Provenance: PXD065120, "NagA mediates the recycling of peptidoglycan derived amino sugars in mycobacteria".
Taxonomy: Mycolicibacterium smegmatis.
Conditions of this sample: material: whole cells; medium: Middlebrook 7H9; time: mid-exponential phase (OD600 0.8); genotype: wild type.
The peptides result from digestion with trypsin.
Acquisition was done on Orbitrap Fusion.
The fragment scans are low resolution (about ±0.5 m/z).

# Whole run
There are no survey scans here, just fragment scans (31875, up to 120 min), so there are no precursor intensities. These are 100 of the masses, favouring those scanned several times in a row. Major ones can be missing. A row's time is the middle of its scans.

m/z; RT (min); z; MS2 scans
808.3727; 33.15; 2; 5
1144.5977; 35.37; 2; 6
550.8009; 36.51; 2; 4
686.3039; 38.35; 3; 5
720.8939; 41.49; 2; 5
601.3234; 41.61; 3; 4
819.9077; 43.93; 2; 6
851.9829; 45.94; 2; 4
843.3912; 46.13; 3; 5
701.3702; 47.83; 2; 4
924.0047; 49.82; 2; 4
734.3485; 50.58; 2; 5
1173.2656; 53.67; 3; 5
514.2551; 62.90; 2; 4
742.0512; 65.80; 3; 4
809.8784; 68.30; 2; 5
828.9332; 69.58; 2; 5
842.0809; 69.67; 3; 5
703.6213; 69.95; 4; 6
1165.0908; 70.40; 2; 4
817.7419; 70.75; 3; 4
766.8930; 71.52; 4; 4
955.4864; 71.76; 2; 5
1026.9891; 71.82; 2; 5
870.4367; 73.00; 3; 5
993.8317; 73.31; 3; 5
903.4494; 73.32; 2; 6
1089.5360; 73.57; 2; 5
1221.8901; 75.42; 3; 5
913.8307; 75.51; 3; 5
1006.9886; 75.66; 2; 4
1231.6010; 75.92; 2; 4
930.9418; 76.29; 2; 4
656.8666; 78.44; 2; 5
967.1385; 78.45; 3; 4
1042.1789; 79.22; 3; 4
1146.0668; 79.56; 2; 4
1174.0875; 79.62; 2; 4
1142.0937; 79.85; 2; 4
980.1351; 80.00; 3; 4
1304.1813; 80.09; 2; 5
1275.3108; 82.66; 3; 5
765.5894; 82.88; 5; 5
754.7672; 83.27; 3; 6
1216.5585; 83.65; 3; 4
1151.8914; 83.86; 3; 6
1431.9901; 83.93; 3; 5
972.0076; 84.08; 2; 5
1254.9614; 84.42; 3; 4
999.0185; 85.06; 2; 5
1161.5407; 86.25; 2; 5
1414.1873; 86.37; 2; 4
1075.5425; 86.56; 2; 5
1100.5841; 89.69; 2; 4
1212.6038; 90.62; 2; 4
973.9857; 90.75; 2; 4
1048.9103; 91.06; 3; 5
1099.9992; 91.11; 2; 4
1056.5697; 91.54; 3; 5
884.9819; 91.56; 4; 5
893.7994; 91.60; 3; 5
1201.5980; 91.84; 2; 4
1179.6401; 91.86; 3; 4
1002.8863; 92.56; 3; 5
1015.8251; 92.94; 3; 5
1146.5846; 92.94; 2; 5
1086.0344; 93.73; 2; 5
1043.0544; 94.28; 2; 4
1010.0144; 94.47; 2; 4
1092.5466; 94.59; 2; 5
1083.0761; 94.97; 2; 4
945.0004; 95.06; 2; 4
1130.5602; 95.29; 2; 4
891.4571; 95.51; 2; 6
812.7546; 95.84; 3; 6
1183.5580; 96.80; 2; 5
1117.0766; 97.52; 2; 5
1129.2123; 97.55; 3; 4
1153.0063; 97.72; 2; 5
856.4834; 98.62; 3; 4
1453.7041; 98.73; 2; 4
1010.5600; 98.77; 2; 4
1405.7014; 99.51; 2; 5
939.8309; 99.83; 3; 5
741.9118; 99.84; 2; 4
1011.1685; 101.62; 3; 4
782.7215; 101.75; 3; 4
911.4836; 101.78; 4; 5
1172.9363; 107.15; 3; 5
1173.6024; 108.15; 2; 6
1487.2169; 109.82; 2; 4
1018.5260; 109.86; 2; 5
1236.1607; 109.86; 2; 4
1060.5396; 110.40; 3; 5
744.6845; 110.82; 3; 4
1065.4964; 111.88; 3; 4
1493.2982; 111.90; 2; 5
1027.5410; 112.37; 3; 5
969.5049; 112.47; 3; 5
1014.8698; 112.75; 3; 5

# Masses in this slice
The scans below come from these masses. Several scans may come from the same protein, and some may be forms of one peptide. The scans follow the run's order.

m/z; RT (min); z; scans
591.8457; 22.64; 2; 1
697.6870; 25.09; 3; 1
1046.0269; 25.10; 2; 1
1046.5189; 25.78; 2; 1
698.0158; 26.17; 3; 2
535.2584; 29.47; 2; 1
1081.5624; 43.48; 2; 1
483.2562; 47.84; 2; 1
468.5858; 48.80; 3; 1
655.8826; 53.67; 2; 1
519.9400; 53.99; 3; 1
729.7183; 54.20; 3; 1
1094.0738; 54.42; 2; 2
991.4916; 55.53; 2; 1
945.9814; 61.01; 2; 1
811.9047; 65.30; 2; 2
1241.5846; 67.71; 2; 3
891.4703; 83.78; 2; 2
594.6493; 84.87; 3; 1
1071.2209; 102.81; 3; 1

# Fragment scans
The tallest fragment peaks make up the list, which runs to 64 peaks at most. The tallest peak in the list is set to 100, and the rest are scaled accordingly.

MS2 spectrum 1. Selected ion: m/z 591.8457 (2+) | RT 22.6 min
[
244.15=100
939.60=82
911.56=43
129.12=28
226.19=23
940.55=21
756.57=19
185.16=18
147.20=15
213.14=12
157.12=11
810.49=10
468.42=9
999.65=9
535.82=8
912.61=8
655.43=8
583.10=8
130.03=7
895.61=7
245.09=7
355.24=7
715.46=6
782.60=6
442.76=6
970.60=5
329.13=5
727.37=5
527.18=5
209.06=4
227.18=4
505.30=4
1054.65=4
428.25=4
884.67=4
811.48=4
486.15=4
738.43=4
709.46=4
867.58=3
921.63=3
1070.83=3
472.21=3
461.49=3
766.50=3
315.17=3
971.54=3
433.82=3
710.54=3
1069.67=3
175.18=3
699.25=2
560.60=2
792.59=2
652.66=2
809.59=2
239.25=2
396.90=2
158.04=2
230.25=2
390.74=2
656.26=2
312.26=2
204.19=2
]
Peak identities: y1-18 = 129.12, y1 = 147.20, a2 = 185.16, b2 = 213.14, y2-18 = 226.19, y2 = 244.15, b3 = 312.26, y3-18 = 355.24, b4 = 468.42, parent-18^2 = 583.10, b7 = 709.46, y7 = 715.46, a8 = 782.60, b8-18 = 792.59, b8 = 810.49, b8 isotope = 811.48, a9 = 911.56, b9-18 = 921.63, b9 = 939.60, b9 isotope = 940.55, y9 = 970.60, y9 isotope = 971.54, y10 = 1069.67
First choice: IVVRPSGTEPK (confidence 99%)
From: Phosphoglucomutase/phosphomannomutase (MSMEG_1695, A0QT33)

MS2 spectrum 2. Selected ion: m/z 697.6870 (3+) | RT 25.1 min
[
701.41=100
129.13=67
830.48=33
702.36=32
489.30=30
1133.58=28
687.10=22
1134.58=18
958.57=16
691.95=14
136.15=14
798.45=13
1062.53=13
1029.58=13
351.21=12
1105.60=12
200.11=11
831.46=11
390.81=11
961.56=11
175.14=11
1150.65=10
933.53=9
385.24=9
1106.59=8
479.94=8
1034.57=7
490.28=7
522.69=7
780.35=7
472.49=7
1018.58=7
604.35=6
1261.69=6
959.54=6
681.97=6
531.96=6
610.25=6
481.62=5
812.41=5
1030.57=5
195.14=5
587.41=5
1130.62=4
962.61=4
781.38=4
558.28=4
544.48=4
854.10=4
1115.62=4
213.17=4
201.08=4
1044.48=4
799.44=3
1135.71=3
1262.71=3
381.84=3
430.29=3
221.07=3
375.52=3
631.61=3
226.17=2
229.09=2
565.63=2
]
Peak identities: Imm-Y = 136.15, y1 = 175.14, b2 = 229.09, y6^2 = 351.21, b3 = 385.24, b7-18^2 = 390.81, y8^2 = 479.94, y4 = 489.30, y4 isotope = 490.28, b10-18^2 = 558.28, y5-17 = 587.41, y5 = 604.35, b5 = 610.25, b11^2 = 631.61, y12-18^2 = 681.97, b12-18^2 = 687.10, parent-18^3 = 691.95, y6 = 701.41, y6 isotope = 702.36, b7-18 = 780.35, b7 = 798.45, b7 isotope = 799.44, y7-18 = 812.41, y7 = 830.48, y7 isotope = 831.46, y15^2 = 854.10, a8 = 933.53, y8 = 958.57, y8 isotope = 959.54, b8 = 961.56, b8 isotope = 962.61, y9 = 1029.58, y9 isotope = 1030.57, b9 = 1062.53, a10 = 1105.60, b10-18 = 1115.62, y10 = 1130.62, b10 = 1133.58, b10 isotope = 1134.58, b11 = 1261.69, b11 isotope = 1262.71
First choice: VERPQTSYTAKEPDNSIR (confidence 99%)
From: Putative thiosulfate sulfurtransferase (MSMEG_5789, A0R4C9)

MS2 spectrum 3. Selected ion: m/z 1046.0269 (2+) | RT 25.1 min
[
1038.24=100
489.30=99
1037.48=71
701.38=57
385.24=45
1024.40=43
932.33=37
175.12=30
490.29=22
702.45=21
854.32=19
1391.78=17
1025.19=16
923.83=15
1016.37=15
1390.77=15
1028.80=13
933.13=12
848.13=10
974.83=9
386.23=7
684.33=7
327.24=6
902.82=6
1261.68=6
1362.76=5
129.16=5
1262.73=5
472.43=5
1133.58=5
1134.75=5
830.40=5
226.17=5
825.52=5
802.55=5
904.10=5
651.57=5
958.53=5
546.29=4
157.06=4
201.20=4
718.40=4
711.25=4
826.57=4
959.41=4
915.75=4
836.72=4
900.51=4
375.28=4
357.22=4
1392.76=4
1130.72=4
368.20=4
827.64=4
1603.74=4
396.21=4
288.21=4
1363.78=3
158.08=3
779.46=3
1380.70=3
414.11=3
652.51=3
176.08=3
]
Same neutral mass as scan 2, in a different charge state and at about the same time. Recurring here: that scan's b11, y1, y4, y6, y7, y8, y10 and y15^2.
Peak identities: y1-18 = 157.06, y1 = 175.12, a2 = 201.20, y2 = 288.21, b3-17 = 368.20, y3 = 375.28, b3 = 385.24, b3 isotope = 386.23, y4 = 489.30, y4 isotope = 490.29, y6-17 = 684.33, y6 = 701.38, y6 isotope = 702.45, y7 = 830.40, y15^2 = 854.32, y16^2 = 932.33, y8 = 958.53, parent-18^2 = 1037.48, y10 = 1130.72, b10 = 1133.58, b11 = 1261.68, b11 isotope = 1262.73, y12 = 1380.70, b12 = 1390.77
First choice: VERPQTSYTAKEPDNSIR (confidence 99%)
From: Putative thiosulfate sulfurtransferase (MSMEG_5789, A0R4C9)

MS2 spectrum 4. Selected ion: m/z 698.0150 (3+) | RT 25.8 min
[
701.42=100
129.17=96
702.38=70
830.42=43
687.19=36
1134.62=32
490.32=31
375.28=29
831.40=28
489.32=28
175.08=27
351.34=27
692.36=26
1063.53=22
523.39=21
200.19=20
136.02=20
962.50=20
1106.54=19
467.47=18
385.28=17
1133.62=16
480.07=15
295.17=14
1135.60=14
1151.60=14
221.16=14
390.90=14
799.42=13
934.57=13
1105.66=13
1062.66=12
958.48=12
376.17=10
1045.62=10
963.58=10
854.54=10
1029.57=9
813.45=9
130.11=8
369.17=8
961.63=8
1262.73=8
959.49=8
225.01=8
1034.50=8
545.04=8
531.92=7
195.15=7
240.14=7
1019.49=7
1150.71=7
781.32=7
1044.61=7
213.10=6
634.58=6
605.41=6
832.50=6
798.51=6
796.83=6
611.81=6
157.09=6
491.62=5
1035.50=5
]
Against scan 3, this peptide measures about 0.98 Da heavier. Shared peaks include that scan's b3, y1, y3, y4, y6, y7, y8 and y15^2.
Peak identities: Imm-Y = 136.02, y1-18 = 157.09, y1 = 175.08, y6^2 = 351.34, y3 = 375.28, y3 isotope = 376.17, b3 = 385.28, y8^2 = 480.07, y4 = 489.32, b9-18^2 = 523.39, parent-18^3 = 692.36, y6 = 701.42, y14-18^2 = 796.83, b7 = 799.42, y7-17 = 813.45, y7 = 830.42, y7 isotope = 831.40, y15^2 = 854.54, y8 = 958.48, b8 = 962.50, b8 isotope = 963.58, y9 = 1029.57, b9 = 1063.53, b10 = 1134.62, b10 isotope = 1135.60, b11 = 1262.73
First choice: VERPQ(deam)TSYTAKEPDNSIR (confidence 85%) or VERPQTSYTAKEPDN(deam)SIR (confidence 5%)
Too few site-determining ions to place the modification firmly.
From: Putative thiosulfate sulfurtransferase (MSMEG_5789, A0R4C9)

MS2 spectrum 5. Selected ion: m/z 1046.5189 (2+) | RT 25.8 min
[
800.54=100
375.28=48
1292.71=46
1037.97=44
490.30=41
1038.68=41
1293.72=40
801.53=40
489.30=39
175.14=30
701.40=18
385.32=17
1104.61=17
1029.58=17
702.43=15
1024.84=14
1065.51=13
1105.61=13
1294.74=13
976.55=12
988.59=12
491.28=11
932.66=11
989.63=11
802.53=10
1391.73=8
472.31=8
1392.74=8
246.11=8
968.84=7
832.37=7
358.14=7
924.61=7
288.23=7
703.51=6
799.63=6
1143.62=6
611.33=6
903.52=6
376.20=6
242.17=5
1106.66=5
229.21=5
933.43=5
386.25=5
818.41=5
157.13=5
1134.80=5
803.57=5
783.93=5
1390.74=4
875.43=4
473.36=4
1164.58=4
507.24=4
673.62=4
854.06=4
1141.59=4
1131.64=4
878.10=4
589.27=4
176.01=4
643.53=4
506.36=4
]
Peak identities: y1-18 = 157.13, y1 = 175.14, b2 = 229.21, y2 = 288.23, y3 = 375.28, y3 isotope = 376.20, b3 = 385.32, b3 isotope = 386.25, y4-17 = 472.31, y4 = 489.30, b5 = 611.33, y6 = 701.40, y16^2 = 932.66, y9 = 1029.58, parent-18^2 = 1037.97, y11 = 1293.72, y11 isotope = 1294.74, b12 = 1391.73, b12 isotope = 1392.74
First choice: VERPQ(deam)TSYTAKEPDNSIR (confidence 45%) or VERPQTSYTAKEPDN(deam)SIR (confidence 45%)
Too few site-determining ions to place the modification firmly.
From: Putative thiosulfate sulfurtransferase (MSMEG_5789, A0R4C9)

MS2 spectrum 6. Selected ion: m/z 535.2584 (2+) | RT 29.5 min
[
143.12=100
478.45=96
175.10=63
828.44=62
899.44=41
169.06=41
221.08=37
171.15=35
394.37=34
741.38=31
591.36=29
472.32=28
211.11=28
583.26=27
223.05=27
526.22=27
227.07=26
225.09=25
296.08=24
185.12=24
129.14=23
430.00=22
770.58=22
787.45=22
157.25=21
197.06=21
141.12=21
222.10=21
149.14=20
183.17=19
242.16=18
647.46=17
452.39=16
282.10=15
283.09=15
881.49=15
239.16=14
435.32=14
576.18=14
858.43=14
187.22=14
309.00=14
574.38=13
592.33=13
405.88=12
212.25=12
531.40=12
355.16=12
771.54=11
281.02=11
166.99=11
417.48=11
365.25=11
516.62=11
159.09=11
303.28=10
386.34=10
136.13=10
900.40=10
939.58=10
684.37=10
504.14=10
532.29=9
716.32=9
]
Peak identities: Imm-Y = 136.13, a2 = 143.12, b2 = 171.15, y1 = 175.10, b3 = 242.16, b5 = 386.34, y3 = 452.39, parent-18^2 = 526.22, y4 = 583.26, y5 = 684.37, y6 = 741.38, y7 = 828.44, y8 = 899.44, y8 isotope = 900.40
First choice: GLASGTMYNR (confidence 99%)
From: Acyl-CoA thioesterase (MSMEI_3723, I7G3N4)

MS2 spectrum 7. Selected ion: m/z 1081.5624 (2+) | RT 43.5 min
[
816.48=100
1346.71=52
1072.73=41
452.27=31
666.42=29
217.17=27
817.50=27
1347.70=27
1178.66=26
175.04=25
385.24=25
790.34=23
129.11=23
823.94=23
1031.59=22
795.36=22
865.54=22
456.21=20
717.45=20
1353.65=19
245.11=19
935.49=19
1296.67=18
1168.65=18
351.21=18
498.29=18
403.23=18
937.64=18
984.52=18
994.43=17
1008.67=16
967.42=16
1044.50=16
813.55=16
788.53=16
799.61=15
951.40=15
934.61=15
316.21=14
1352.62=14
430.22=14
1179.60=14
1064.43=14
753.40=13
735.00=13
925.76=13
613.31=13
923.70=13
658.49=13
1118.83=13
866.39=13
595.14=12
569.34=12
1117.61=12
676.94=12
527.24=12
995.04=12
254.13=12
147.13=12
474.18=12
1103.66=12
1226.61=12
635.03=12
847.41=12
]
Peak identities: y1-18 = 129.11, y1 = 147.13, a2 = 217.17, b2 = 245.11, b3 = 316.21, y3 = 351.21, b4-18 = 385.24, b4 = 403.23, y4 = 452.27, b5-18 = 498.29, b6-18 = 569.34, b13^2 = 635.03, b7 = 658.49, y6 = 666.42, y13^2 = 717.45, y15^2 = 788.53, y7 = 795.36, b16^2 = 799.61, y16^2 = 823.94, b11 = 994.43, b20^2 = 1008.67, y9 = 1031.59, parent-18^2 = 1072.73, y10 = 1168.65, y12 = 1296.67
First choice: MLASIAAAHGAHHVETLTGFK (confidence 99%)
From: Phosphoglucomutase/phosphomannomutase (MSMEG_1695, A0QT33)

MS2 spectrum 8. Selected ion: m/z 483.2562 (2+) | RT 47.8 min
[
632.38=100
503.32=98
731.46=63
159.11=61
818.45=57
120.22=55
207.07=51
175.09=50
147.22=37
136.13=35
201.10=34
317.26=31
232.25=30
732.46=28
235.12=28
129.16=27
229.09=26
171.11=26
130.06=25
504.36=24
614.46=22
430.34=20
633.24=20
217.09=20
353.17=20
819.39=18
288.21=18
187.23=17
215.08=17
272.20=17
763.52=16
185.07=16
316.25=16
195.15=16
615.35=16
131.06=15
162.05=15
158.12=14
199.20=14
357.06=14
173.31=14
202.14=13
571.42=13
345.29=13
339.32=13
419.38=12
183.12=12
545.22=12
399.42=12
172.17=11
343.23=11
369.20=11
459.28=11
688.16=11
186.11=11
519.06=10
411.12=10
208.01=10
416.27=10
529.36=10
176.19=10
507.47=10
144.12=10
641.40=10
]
Peak identities: y1-17 = 158.12, y1 = 175.09, a2 = 207.07, b2-18 = 217.09, y2 = 232.25, b2 = 235.12, b3-18 = 316.25, y3 = 345.29, y4 = 416.27, y5 = 503.32, y5 isotope = 504.36, y6 = 632.38, y6 isotope = 633.24, y7 = 731.46, y7 isotope = 732.46, y8 = 818.45, y8 isotope = 819.39
First choice: FSVESAIGR (confidence 99%)
From: Alcohol dehydrogenase, class IV (MSMEG_1392, A0QS90)

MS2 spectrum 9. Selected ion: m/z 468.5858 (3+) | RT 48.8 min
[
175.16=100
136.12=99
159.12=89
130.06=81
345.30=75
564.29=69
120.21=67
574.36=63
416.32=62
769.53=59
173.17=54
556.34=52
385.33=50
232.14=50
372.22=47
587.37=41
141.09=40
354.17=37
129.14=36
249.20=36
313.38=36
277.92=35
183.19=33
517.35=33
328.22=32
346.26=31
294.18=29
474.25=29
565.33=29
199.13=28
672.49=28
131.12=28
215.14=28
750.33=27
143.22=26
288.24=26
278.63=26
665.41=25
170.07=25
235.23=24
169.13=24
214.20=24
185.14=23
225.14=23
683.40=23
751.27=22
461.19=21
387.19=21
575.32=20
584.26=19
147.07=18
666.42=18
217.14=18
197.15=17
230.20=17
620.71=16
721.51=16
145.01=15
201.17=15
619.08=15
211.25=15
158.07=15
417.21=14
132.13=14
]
Peak identities: Imm-F = 120.21, y1 = 175.16, b2-18 = 217.14, b2 or b4^2 = 235.23, y2 = 288.24, y3 = 345.30, b3-18 = 354.17, b3 = 372.22, y4 = 416.32, y4 isotope = 417.21, y5 = 517.35, b5-18 = 564.29, b5-18 isotope = 565.33, y6 = 574.36, y6 isotope = 575.32, b6-18 = 665.41, b6 = 683.40, y7 = 721.51
First choice: FSHPLTFGTAGLR (confidence 99%)
From: Phosphoglucomutase/phosphomannomutase (MSMEG_1695, A0QT33)

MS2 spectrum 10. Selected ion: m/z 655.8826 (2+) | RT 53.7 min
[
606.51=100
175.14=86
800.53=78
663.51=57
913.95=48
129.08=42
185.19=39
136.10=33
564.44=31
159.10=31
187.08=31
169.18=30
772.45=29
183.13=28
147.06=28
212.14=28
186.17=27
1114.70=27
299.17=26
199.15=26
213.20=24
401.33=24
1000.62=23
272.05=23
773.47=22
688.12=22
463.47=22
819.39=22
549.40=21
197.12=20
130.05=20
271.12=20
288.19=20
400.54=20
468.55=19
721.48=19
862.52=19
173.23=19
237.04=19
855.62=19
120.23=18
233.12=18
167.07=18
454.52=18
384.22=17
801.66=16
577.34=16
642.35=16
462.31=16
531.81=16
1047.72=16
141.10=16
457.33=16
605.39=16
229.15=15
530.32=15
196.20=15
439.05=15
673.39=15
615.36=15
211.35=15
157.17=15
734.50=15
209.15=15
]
Peak identities: Imm-Y = 136.10, y1-18 = 157.17, a2 = 169.18, y1 = 175.14, b2 = 197.12, y2 = 288.19, y3 = 401.33, y7^2 = 457.33, y4 = 564.44, y10^2 = 606.51, y5 = 663.51, y6 = 800.53, y6 isotope = 801.66, y8 = 1000.62, y9 = 1114.70
First choice: VPNSLHVYLLR (confidence 99%)
From: Acyl-CoA thioesterase (MSMEI_3723, I7G3N4)

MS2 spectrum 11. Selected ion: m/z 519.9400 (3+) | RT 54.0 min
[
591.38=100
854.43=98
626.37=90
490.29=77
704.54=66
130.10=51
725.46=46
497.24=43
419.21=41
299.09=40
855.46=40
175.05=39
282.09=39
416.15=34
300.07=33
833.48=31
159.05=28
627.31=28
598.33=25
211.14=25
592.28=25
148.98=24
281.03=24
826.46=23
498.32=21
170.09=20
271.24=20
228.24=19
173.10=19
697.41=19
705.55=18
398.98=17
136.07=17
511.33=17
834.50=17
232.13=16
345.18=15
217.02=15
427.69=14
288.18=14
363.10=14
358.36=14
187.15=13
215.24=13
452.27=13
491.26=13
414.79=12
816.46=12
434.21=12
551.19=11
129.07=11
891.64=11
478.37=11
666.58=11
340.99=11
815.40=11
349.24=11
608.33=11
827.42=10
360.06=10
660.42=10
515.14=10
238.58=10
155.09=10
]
Peak identities: y1 = 175.05, b2-17 = 211.14, b2 = 228.24, y2-17 = 271.24, y2 = 288.18, y3 = 419.21, b8^2 = 427.69, y4 = 490.29, y4 isotope = 491.26, b5 = 497.24, y5 = 591.38, y5 isotope = 592.28, a6 = 598.33, b6-18 or y11-18^2 = 608.33, b6 = 626.37, b6 isotope = 627.31, y6 = 704.54, y6 isotope = 705.55, b7 = 725.46, y7-17 = 816.46, y7 = 833.48, y7 isotope = 834.50, b8 = 854.43, b8 isotope = 855.46
First choice: ARPGDEVEITAMIR (confidence 99%)
From: GCN5-related N-acetyltransferase (MSMEI_1883, I7F9Z2)

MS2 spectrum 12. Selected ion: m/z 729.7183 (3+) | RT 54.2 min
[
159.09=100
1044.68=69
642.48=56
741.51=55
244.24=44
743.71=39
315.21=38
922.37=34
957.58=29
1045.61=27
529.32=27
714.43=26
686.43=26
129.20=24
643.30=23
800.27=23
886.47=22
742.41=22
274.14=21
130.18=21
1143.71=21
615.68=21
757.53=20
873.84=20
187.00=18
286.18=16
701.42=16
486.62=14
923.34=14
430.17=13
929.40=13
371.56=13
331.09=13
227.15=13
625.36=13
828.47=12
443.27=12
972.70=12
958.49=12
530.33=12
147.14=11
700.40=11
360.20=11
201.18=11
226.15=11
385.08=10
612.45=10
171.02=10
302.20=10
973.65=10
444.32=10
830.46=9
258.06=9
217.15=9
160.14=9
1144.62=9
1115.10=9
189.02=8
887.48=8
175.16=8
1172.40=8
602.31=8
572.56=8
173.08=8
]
Peak identities: y1-18 = 129.20, y1 = 147.14, Imm-W = 159.09, y2 = 244.24, b3 or y3 = 315.21, b7^2 = 371.56, b4 = 430.17, y4 = 443.27, b5 = 529.32, b5 isotope = 530.33, y10^2 = 572.56, b6 = 642.48, b6 isotope = 643.30, b7 = 741.51, b7 isotope = 742.41, y7 = 757.53, b8 = 828.47, y8 = 886.47, y8 isotope = 887.48, y9 = 957.58, y9 isotope = 958.49, b18^2 = 972.70, b10 = 1044.68, b10 isotope = 1045.61, y10 = 1143.71, y10 isotope = 1144.62
First choice: ARSDVLVSTDWAESNLKAPK (confidence 99%)
From: Putative thiosulfate sulfurtransferase (MSMEG_5789, A0R4C9)

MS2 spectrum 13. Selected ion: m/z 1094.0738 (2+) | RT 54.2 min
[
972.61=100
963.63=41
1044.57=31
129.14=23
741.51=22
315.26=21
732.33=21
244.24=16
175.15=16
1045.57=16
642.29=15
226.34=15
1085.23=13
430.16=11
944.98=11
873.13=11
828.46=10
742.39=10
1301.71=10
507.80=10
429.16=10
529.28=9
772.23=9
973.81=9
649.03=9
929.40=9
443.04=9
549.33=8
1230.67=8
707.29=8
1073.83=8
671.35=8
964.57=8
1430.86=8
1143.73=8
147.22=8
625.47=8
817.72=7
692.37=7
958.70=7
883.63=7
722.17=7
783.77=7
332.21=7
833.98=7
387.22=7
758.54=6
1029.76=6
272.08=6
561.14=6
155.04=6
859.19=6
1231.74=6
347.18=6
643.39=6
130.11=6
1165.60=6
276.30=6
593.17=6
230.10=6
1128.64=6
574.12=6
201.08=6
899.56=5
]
Same neutral mass as scan 12, in a different charge state and at about the same time. Shared peaks include scan 12's b6, b7, b8, b10, b18^2, y1, y2 and y10.
Peak identities: y1-18 = 129.14, y1 = 147.22, y2 = 244.24, y3 or b3 = 315.26, b4 = 430.16, b5 = 529.28, b6-17 = 625.47, b6 = 642.29, b6 isotope = 643.39, y12-18^2 = 671.35, b7 = 741.51, b7 isotope = 742.39, b8 = 828.46, b16^2 = 873.13, b18-18^2 = 963.63, b18^2 = 972.61, b10 = 1044.57, b10 isotope = 1045.57, parent-18^2 = 1085.23, y10 = 1143.73, b11 = 1230.67, b11 isotope = 1231.74, b12 = 1301.71, b13 = 1430.86
First choice: ARSDVLVSTDWAESNLKAPK (confidence 99%)
From: Putative thiosulfate sulfurtransferase (MSMEG_5789, A0R4C9)

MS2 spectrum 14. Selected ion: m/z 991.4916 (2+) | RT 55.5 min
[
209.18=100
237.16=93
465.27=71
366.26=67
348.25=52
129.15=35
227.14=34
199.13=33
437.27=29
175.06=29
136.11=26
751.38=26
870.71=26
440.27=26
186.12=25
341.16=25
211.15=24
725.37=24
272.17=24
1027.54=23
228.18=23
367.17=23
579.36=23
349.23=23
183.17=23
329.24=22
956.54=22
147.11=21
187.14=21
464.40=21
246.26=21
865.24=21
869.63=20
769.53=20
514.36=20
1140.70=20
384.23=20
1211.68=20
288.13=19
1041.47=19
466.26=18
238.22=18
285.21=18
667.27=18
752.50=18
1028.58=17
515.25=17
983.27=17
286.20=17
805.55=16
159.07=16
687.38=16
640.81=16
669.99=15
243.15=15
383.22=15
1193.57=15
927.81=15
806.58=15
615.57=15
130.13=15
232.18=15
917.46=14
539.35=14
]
Peak identities: y1 = 175.06, a2 = 183.17, b2 = 211.15, y2 = 272.17, b5 or y10^2 = 514.36, y6 = 725.37, y9 = 956.54, y10 = 1027.54, y10 isotope = 1028.58, y11 = 1140.70, y12-18 = 1193.57, y12 = 1211.68
First choice: LPTMAEQALASGSPQNNPR (confidence 90%) or HVEVPDQVVQVGDDAM(ox)VK at M+1 (confidence 5%)
Another sequence also explains some of the peaks.
From: Alcohol dehydrogenase, class IV (MSMEG_1392, A0QS90)

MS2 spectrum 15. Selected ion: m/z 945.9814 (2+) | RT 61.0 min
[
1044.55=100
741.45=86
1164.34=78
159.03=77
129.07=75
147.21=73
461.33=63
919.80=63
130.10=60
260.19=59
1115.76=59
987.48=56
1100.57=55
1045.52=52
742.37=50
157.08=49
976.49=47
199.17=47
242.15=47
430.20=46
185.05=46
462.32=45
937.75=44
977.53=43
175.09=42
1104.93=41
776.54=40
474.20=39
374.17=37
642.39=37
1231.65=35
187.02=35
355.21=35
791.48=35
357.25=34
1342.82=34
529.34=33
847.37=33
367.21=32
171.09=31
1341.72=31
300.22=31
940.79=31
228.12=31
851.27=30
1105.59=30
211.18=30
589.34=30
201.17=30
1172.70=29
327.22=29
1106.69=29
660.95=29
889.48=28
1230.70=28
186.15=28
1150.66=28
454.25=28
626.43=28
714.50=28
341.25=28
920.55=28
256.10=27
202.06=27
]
Compared with scan 13, this peptide measures about 296.18 Da lighter. Shared peaks include that scan's b4, b5, b6, b7, b10, b11 and y1. Shifted by that mass: scan 13's y10 to 847.37 (y7 here).
Peak identities: y1-18 = 129.07, y1 = 147.21, Imm-W = 159.03, b2-17 = 211.18, b2 = 228.12, y2 = 260.19, y3 = 374.17, b4 = 430.20, y4 = 461.33, b5 = 529.34, b6 = 642.39, b7 = 741.45, b7 isotope = 742.37, y7 = 847.37, b10 = 1044.55, b10 isotope = 1045.52, y10 = 1150.66, b11 = 1230.70
First choice: ARSDVLVSTDWAESNLK (confidence 99%)
From: Putative thiosulfate sulfurtransferase (MSMEG_5789, A0R4C9)

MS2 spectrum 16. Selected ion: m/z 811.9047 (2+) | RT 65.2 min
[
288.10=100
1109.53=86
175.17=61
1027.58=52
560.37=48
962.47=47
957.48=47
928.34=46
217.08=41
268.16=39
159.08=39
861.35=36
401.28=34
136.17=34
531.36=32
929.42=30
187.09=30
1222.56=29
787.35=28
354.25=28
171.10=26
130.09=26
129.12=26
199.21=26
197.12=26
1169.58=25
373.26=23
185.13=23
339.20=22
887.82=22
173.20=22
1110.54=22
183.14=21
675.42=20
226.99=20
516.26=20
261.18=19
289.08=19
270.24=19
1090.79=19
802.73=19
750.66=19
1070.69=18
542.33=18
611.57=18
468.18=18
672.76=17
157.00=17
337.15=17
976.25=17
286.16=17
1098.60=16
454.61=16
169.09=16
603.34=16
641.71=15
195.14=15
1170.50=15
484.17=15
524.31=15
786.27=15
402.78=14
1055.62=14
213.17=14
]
Peak identities: y1 = 175.17, b2 = 217.08, b3 = 288.10, a4 = 373.26, b4 = 401.28, y8^2 = 402.78, y6-18 = 542.33, y6 = 560.37, y7 = 675.42, y8-17 = 787.35, y9 = 861.35, y10 = 962.47, y11 = 1109.53, y11 isotope = 1110.54, y12 = 1222.56
First choice: TDALIFTGEDGGTAVR (confidence 99%)
From: Phosphoglucomutase/phosphomannomutase (MSMEG_1695, A0QT33)

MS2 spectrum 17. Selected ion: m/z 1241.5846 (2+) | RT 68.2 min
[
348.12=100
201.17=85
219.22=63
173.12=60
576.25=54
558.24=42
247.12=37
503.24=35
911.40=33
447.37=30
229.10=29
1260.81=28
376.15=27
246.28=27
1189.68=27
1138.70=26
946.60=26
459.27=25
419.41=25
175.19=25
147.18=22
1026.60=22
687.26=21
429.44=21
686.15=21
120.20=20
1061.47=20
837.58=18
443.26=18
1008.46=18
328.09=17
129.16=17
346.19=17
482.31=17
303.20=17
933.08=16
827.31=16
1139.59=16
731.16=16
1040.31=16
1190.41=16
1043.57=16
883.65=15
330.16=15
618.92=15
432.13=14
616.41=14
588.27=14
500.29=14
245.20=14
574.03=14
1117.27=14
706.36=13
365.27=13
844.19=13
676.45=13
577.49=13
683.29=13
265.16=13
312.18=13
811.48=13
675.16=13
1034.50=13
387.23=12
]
Peak identities: Imm-F = 120.20, y1-18 = 129.16, y1 = 147.18, a2 = 173.12, b2 = 201.17, y2 = 246.28, b3-18 = 330.16, b3 = 348.12, a4 = 419.41, b4 = 447.37, y5 = 503.24, b5-18 = 558.24, b5 = 576.25, y6 = 616.41, y9 = 911.40, y10 = 1026.60, b9 = 1034.50, y11 = 1189.68, y12 = 1260.81
First choice: TVFVEVDEDTSAYDTGHIEGAVK (confidence 99%)
From: Putative thiosulfate sulfurtransferase (MSMEG_5789, A0R4C9)

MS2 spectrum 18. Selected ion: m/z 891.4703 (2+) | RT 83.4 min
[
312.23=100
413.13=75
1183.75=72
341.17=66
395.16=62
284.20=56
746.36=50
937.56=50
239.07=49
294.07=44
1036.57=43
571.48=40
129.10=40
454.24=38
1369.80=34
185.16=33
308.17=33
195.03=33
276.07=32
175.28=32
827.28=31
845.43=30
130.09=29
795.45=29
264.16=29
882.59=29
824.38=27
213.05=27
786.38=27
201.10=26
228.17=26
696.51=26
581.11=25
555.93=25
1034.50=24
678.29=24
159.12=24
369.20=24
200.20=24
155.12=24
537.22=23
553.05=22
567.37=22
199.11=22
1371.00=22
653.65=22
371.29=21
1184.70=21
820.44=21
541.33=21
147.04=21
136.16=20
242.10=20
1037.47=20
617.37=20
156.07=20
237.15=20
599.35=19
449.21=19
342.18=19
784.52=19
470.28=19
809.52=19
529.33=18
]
Peak identities: y1-18 = 129.10, y1 or a2 = 147.04, Imm-W = 159.12, b2 = 175.28, y2 or a3 = 284.20, b3-18 = 294.07, b3 = 312.23, y3 = 341.17, b4-18 = 395.16, b4 = 413.13, y4 = 454.24, y5 = 567.37, b5 = 599.35, y6 = 696.51, b6 = 746.36, y7 = 824.38, b7 = 845.43, parent-18^2 = 882.59, y8 = 937.56, y9 = 1036.57, y9 isotope = 1037.47, y10 = 1183.75, y10 isotope = 1184.70, y11 = 1369.80, y11 isotope = 1371.00
First choice: SSHTWFVLQELLGHK (confidence 99%)
From: Putative thiosulfate sulfurtransferase (MSMEG_5789, A0R4C9)

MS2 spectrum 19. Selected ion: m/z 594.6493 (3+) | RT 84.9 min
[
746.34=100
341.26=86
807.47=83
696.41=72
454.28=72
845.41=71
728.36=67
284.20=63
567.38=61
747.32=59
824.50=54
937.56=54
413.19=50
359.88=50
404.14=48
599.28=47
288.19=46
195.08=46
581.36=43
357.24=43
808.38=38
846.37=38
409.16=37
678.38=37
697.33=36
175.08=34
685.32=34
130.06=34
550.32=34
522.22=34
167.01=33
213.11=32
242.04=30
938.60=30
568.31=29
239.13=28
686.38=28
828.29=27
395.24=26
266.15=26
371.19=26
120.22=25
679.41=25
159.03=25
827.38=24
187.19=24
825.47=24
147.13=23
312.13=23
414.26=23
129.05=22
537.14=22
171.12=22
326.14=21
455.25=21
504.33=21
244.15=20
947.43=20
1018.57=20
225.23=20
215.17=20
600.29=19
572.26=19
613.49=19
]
Same neutral mass as scan 18, in a different charge state. Recurring here: that scan's b6, b7, y3, y4, y5, y6, y7 and y8.
Peak identities: Imm-F = 120.22, y1-18 = 129.05, y1 = 147.13, Imm-W = 159.03, y3^2 = 171.12, b2 = 175.08, y2-18 = 266.15, y2 or a3 = 284.20, b3 = 312.13, y3 = 341.26, b4-18 or y10^3 = 395.24, b4 = 413.19, y4 = 454.28, y4 isotope = 455.25, y5 = 567.38, y5 isotope = 568.31, b5 = 599.28, b5 isotope = 600.29, y11^2 = 685.32, y6 = 696.41, y6 isotope = 697.33, b6-18 = 728.36, b6 = 746.34, b6 isotope = 747.32, y7 = 824.50, y7 isotope = 825.47, b7-18 = 827.38, b7 = 845.41, b7 isotope = 846.37, y8 = 937.56, y8 isotope = 938.60
First choice: SSHTWFVLQELLGHK (confidence 99%)
From: Putative thiosulfate sulfurtransferase (MSMEG_5789, A0R4C9)

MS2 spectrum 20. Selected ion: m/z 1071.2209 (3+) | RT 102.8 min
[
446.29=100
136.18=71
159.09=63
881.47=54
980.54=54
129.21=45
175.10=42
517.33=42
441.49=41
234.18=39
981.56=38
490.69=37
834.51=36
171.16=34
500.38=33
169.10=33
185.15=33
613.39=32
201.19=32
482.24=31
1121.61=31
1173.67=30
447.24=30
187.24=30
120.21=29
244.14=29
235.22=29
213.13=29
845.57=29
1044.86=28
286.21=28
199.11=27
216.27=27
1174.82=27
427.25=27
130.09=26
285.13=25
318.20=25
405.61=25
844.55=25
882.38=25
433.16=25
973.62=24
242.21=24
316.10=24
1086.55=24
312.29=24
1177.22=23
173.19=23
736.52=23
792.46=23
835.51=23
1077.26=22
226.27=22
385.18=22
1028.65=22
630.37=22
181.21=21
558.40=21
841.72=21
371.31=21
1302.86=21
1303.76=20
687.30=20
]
Peak identities: Imm-F = 120.21, y1 = 175.10, a2 = 187.24, b10^2 = 441.49, b11^2 = 490.69, b9-18 = 792.46, y8 = 844.55, b10 = 881.47, b10 isotope = 882.38, b11 = 980.54, b11 isotope = 981.56, y10 = 1044.86, y11 = 1173.67, y11 isotope = 1174.82
First choice: TLHAAGSTAAVFSDTVPDPTVESLSAGLELVR (confidence 90%)
From: Alcohol dehydrogenase, class IV (MSMEG_1392, A0QS90)

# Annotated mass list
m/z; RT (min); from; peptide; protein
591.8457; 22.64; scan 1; IVVRPSGTEPK; Phosphoglucomutase/phosphomannomutase (A0QT33)
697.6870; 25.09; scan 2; VERPQTSYTAKEPDNSIR; MSMEG_5789
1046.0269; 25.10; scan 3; VERPQTSYTAKEPDNSIR; MSMEG_5789
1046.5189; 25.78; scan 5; VERPQ(deam)TSYTAKEPDNSIR (site uncertain); MSMEG_5789
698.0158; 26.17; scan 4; VERPQ(deam)TSYTAKEPDNSIR (site uncertain); MSMEG_5789
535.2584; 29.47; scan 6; GLASGTMYNR; Acyl-CoA thioesterase (I7G3N4)
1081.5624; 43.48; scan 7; MLASIAAAHGAHHVETLTGFK; Phosphoglucomutase/phosphomannomutase (A0QT33)
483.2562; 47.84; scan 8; FSVESAIGR; Alcohol dehydrogenase, class IV (A0QS90)
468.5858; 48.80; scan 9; FSHPLTFGTAGLR; Phosphoglucomutase/phosphomannomutase (A0QT33)
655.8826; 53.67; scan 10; VPNSLHVYLLR; Acyl-CoA thioesterase (I7G3N4)
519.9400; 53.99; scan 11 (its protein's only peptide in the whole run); ARPGDEVEITAMIR; GCN5-related N-acetyltransferase (I7F9Z2) (rests on one peptide)
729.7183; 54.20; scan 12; ARSDVLVSTDWAESNLKAPK; MSMEG_5789
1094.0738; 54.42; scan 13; ARSDVLVSTDWAESNLKAPK; MSMEG_5789
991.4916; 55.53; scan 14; LPTMAEQALASGSPQNNPR; Alcohol dehydrogenase, class IV (A0QS90)
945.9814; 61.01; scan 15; ARSDVLVSTDWAESNLK; MSMEG_5789
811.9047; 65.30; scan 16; TDALIFTGEDGGTAVR; Phosphoglucomutase/phosphomannomutase (A0QT33)
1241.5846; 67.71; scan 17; TVFVEVDEDTSAYDTGHIEGAVK; MSMEG_5789
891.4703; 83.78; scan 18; SSHTWFVLQELLGHK; MSMEG_5789
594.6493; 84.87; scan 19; SSHTWFVLQELLGHK; MSMEG_5789
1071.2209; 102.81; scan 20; TLHAAGSTAAVFSDTVPDPTVESLSAGLELVR; Alcohol dehydrogenase, class IV (A0QS90)

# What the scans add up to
- Scans 1, 7, 9 and 16: 4 peptides of Phosphoglucomutase/phosphomannomutase (MSMEG_1695, A0QT33). These scans cover residues 36-48, 341-361 and 476-502 of its 538 residues.
- Scans 2, 3, 4, 5, 12, 13, 15, 17, 18 and 19: 5 peptides of Putative thiosulfate sulfurtransferase (MSMEG_5789, A0R4C9). These scans cover residues 2-44, 128-145 and 239-253 of its 277 residues.
- Scans 6 and 10: 2 peptides of Acyl-CoA thioesterase (MSMEI_3723, I7G3N4). These scans cover residues 56-66 and 255-264 of its 283 residues.
- Scans 8, 14 and 20: 3 peptides of Alcohol dehydrogenase, class IV (MSMEG_1392, A0QS90). These scans cover residues 53-84, 290-298 and 352-370 of its 385 residues.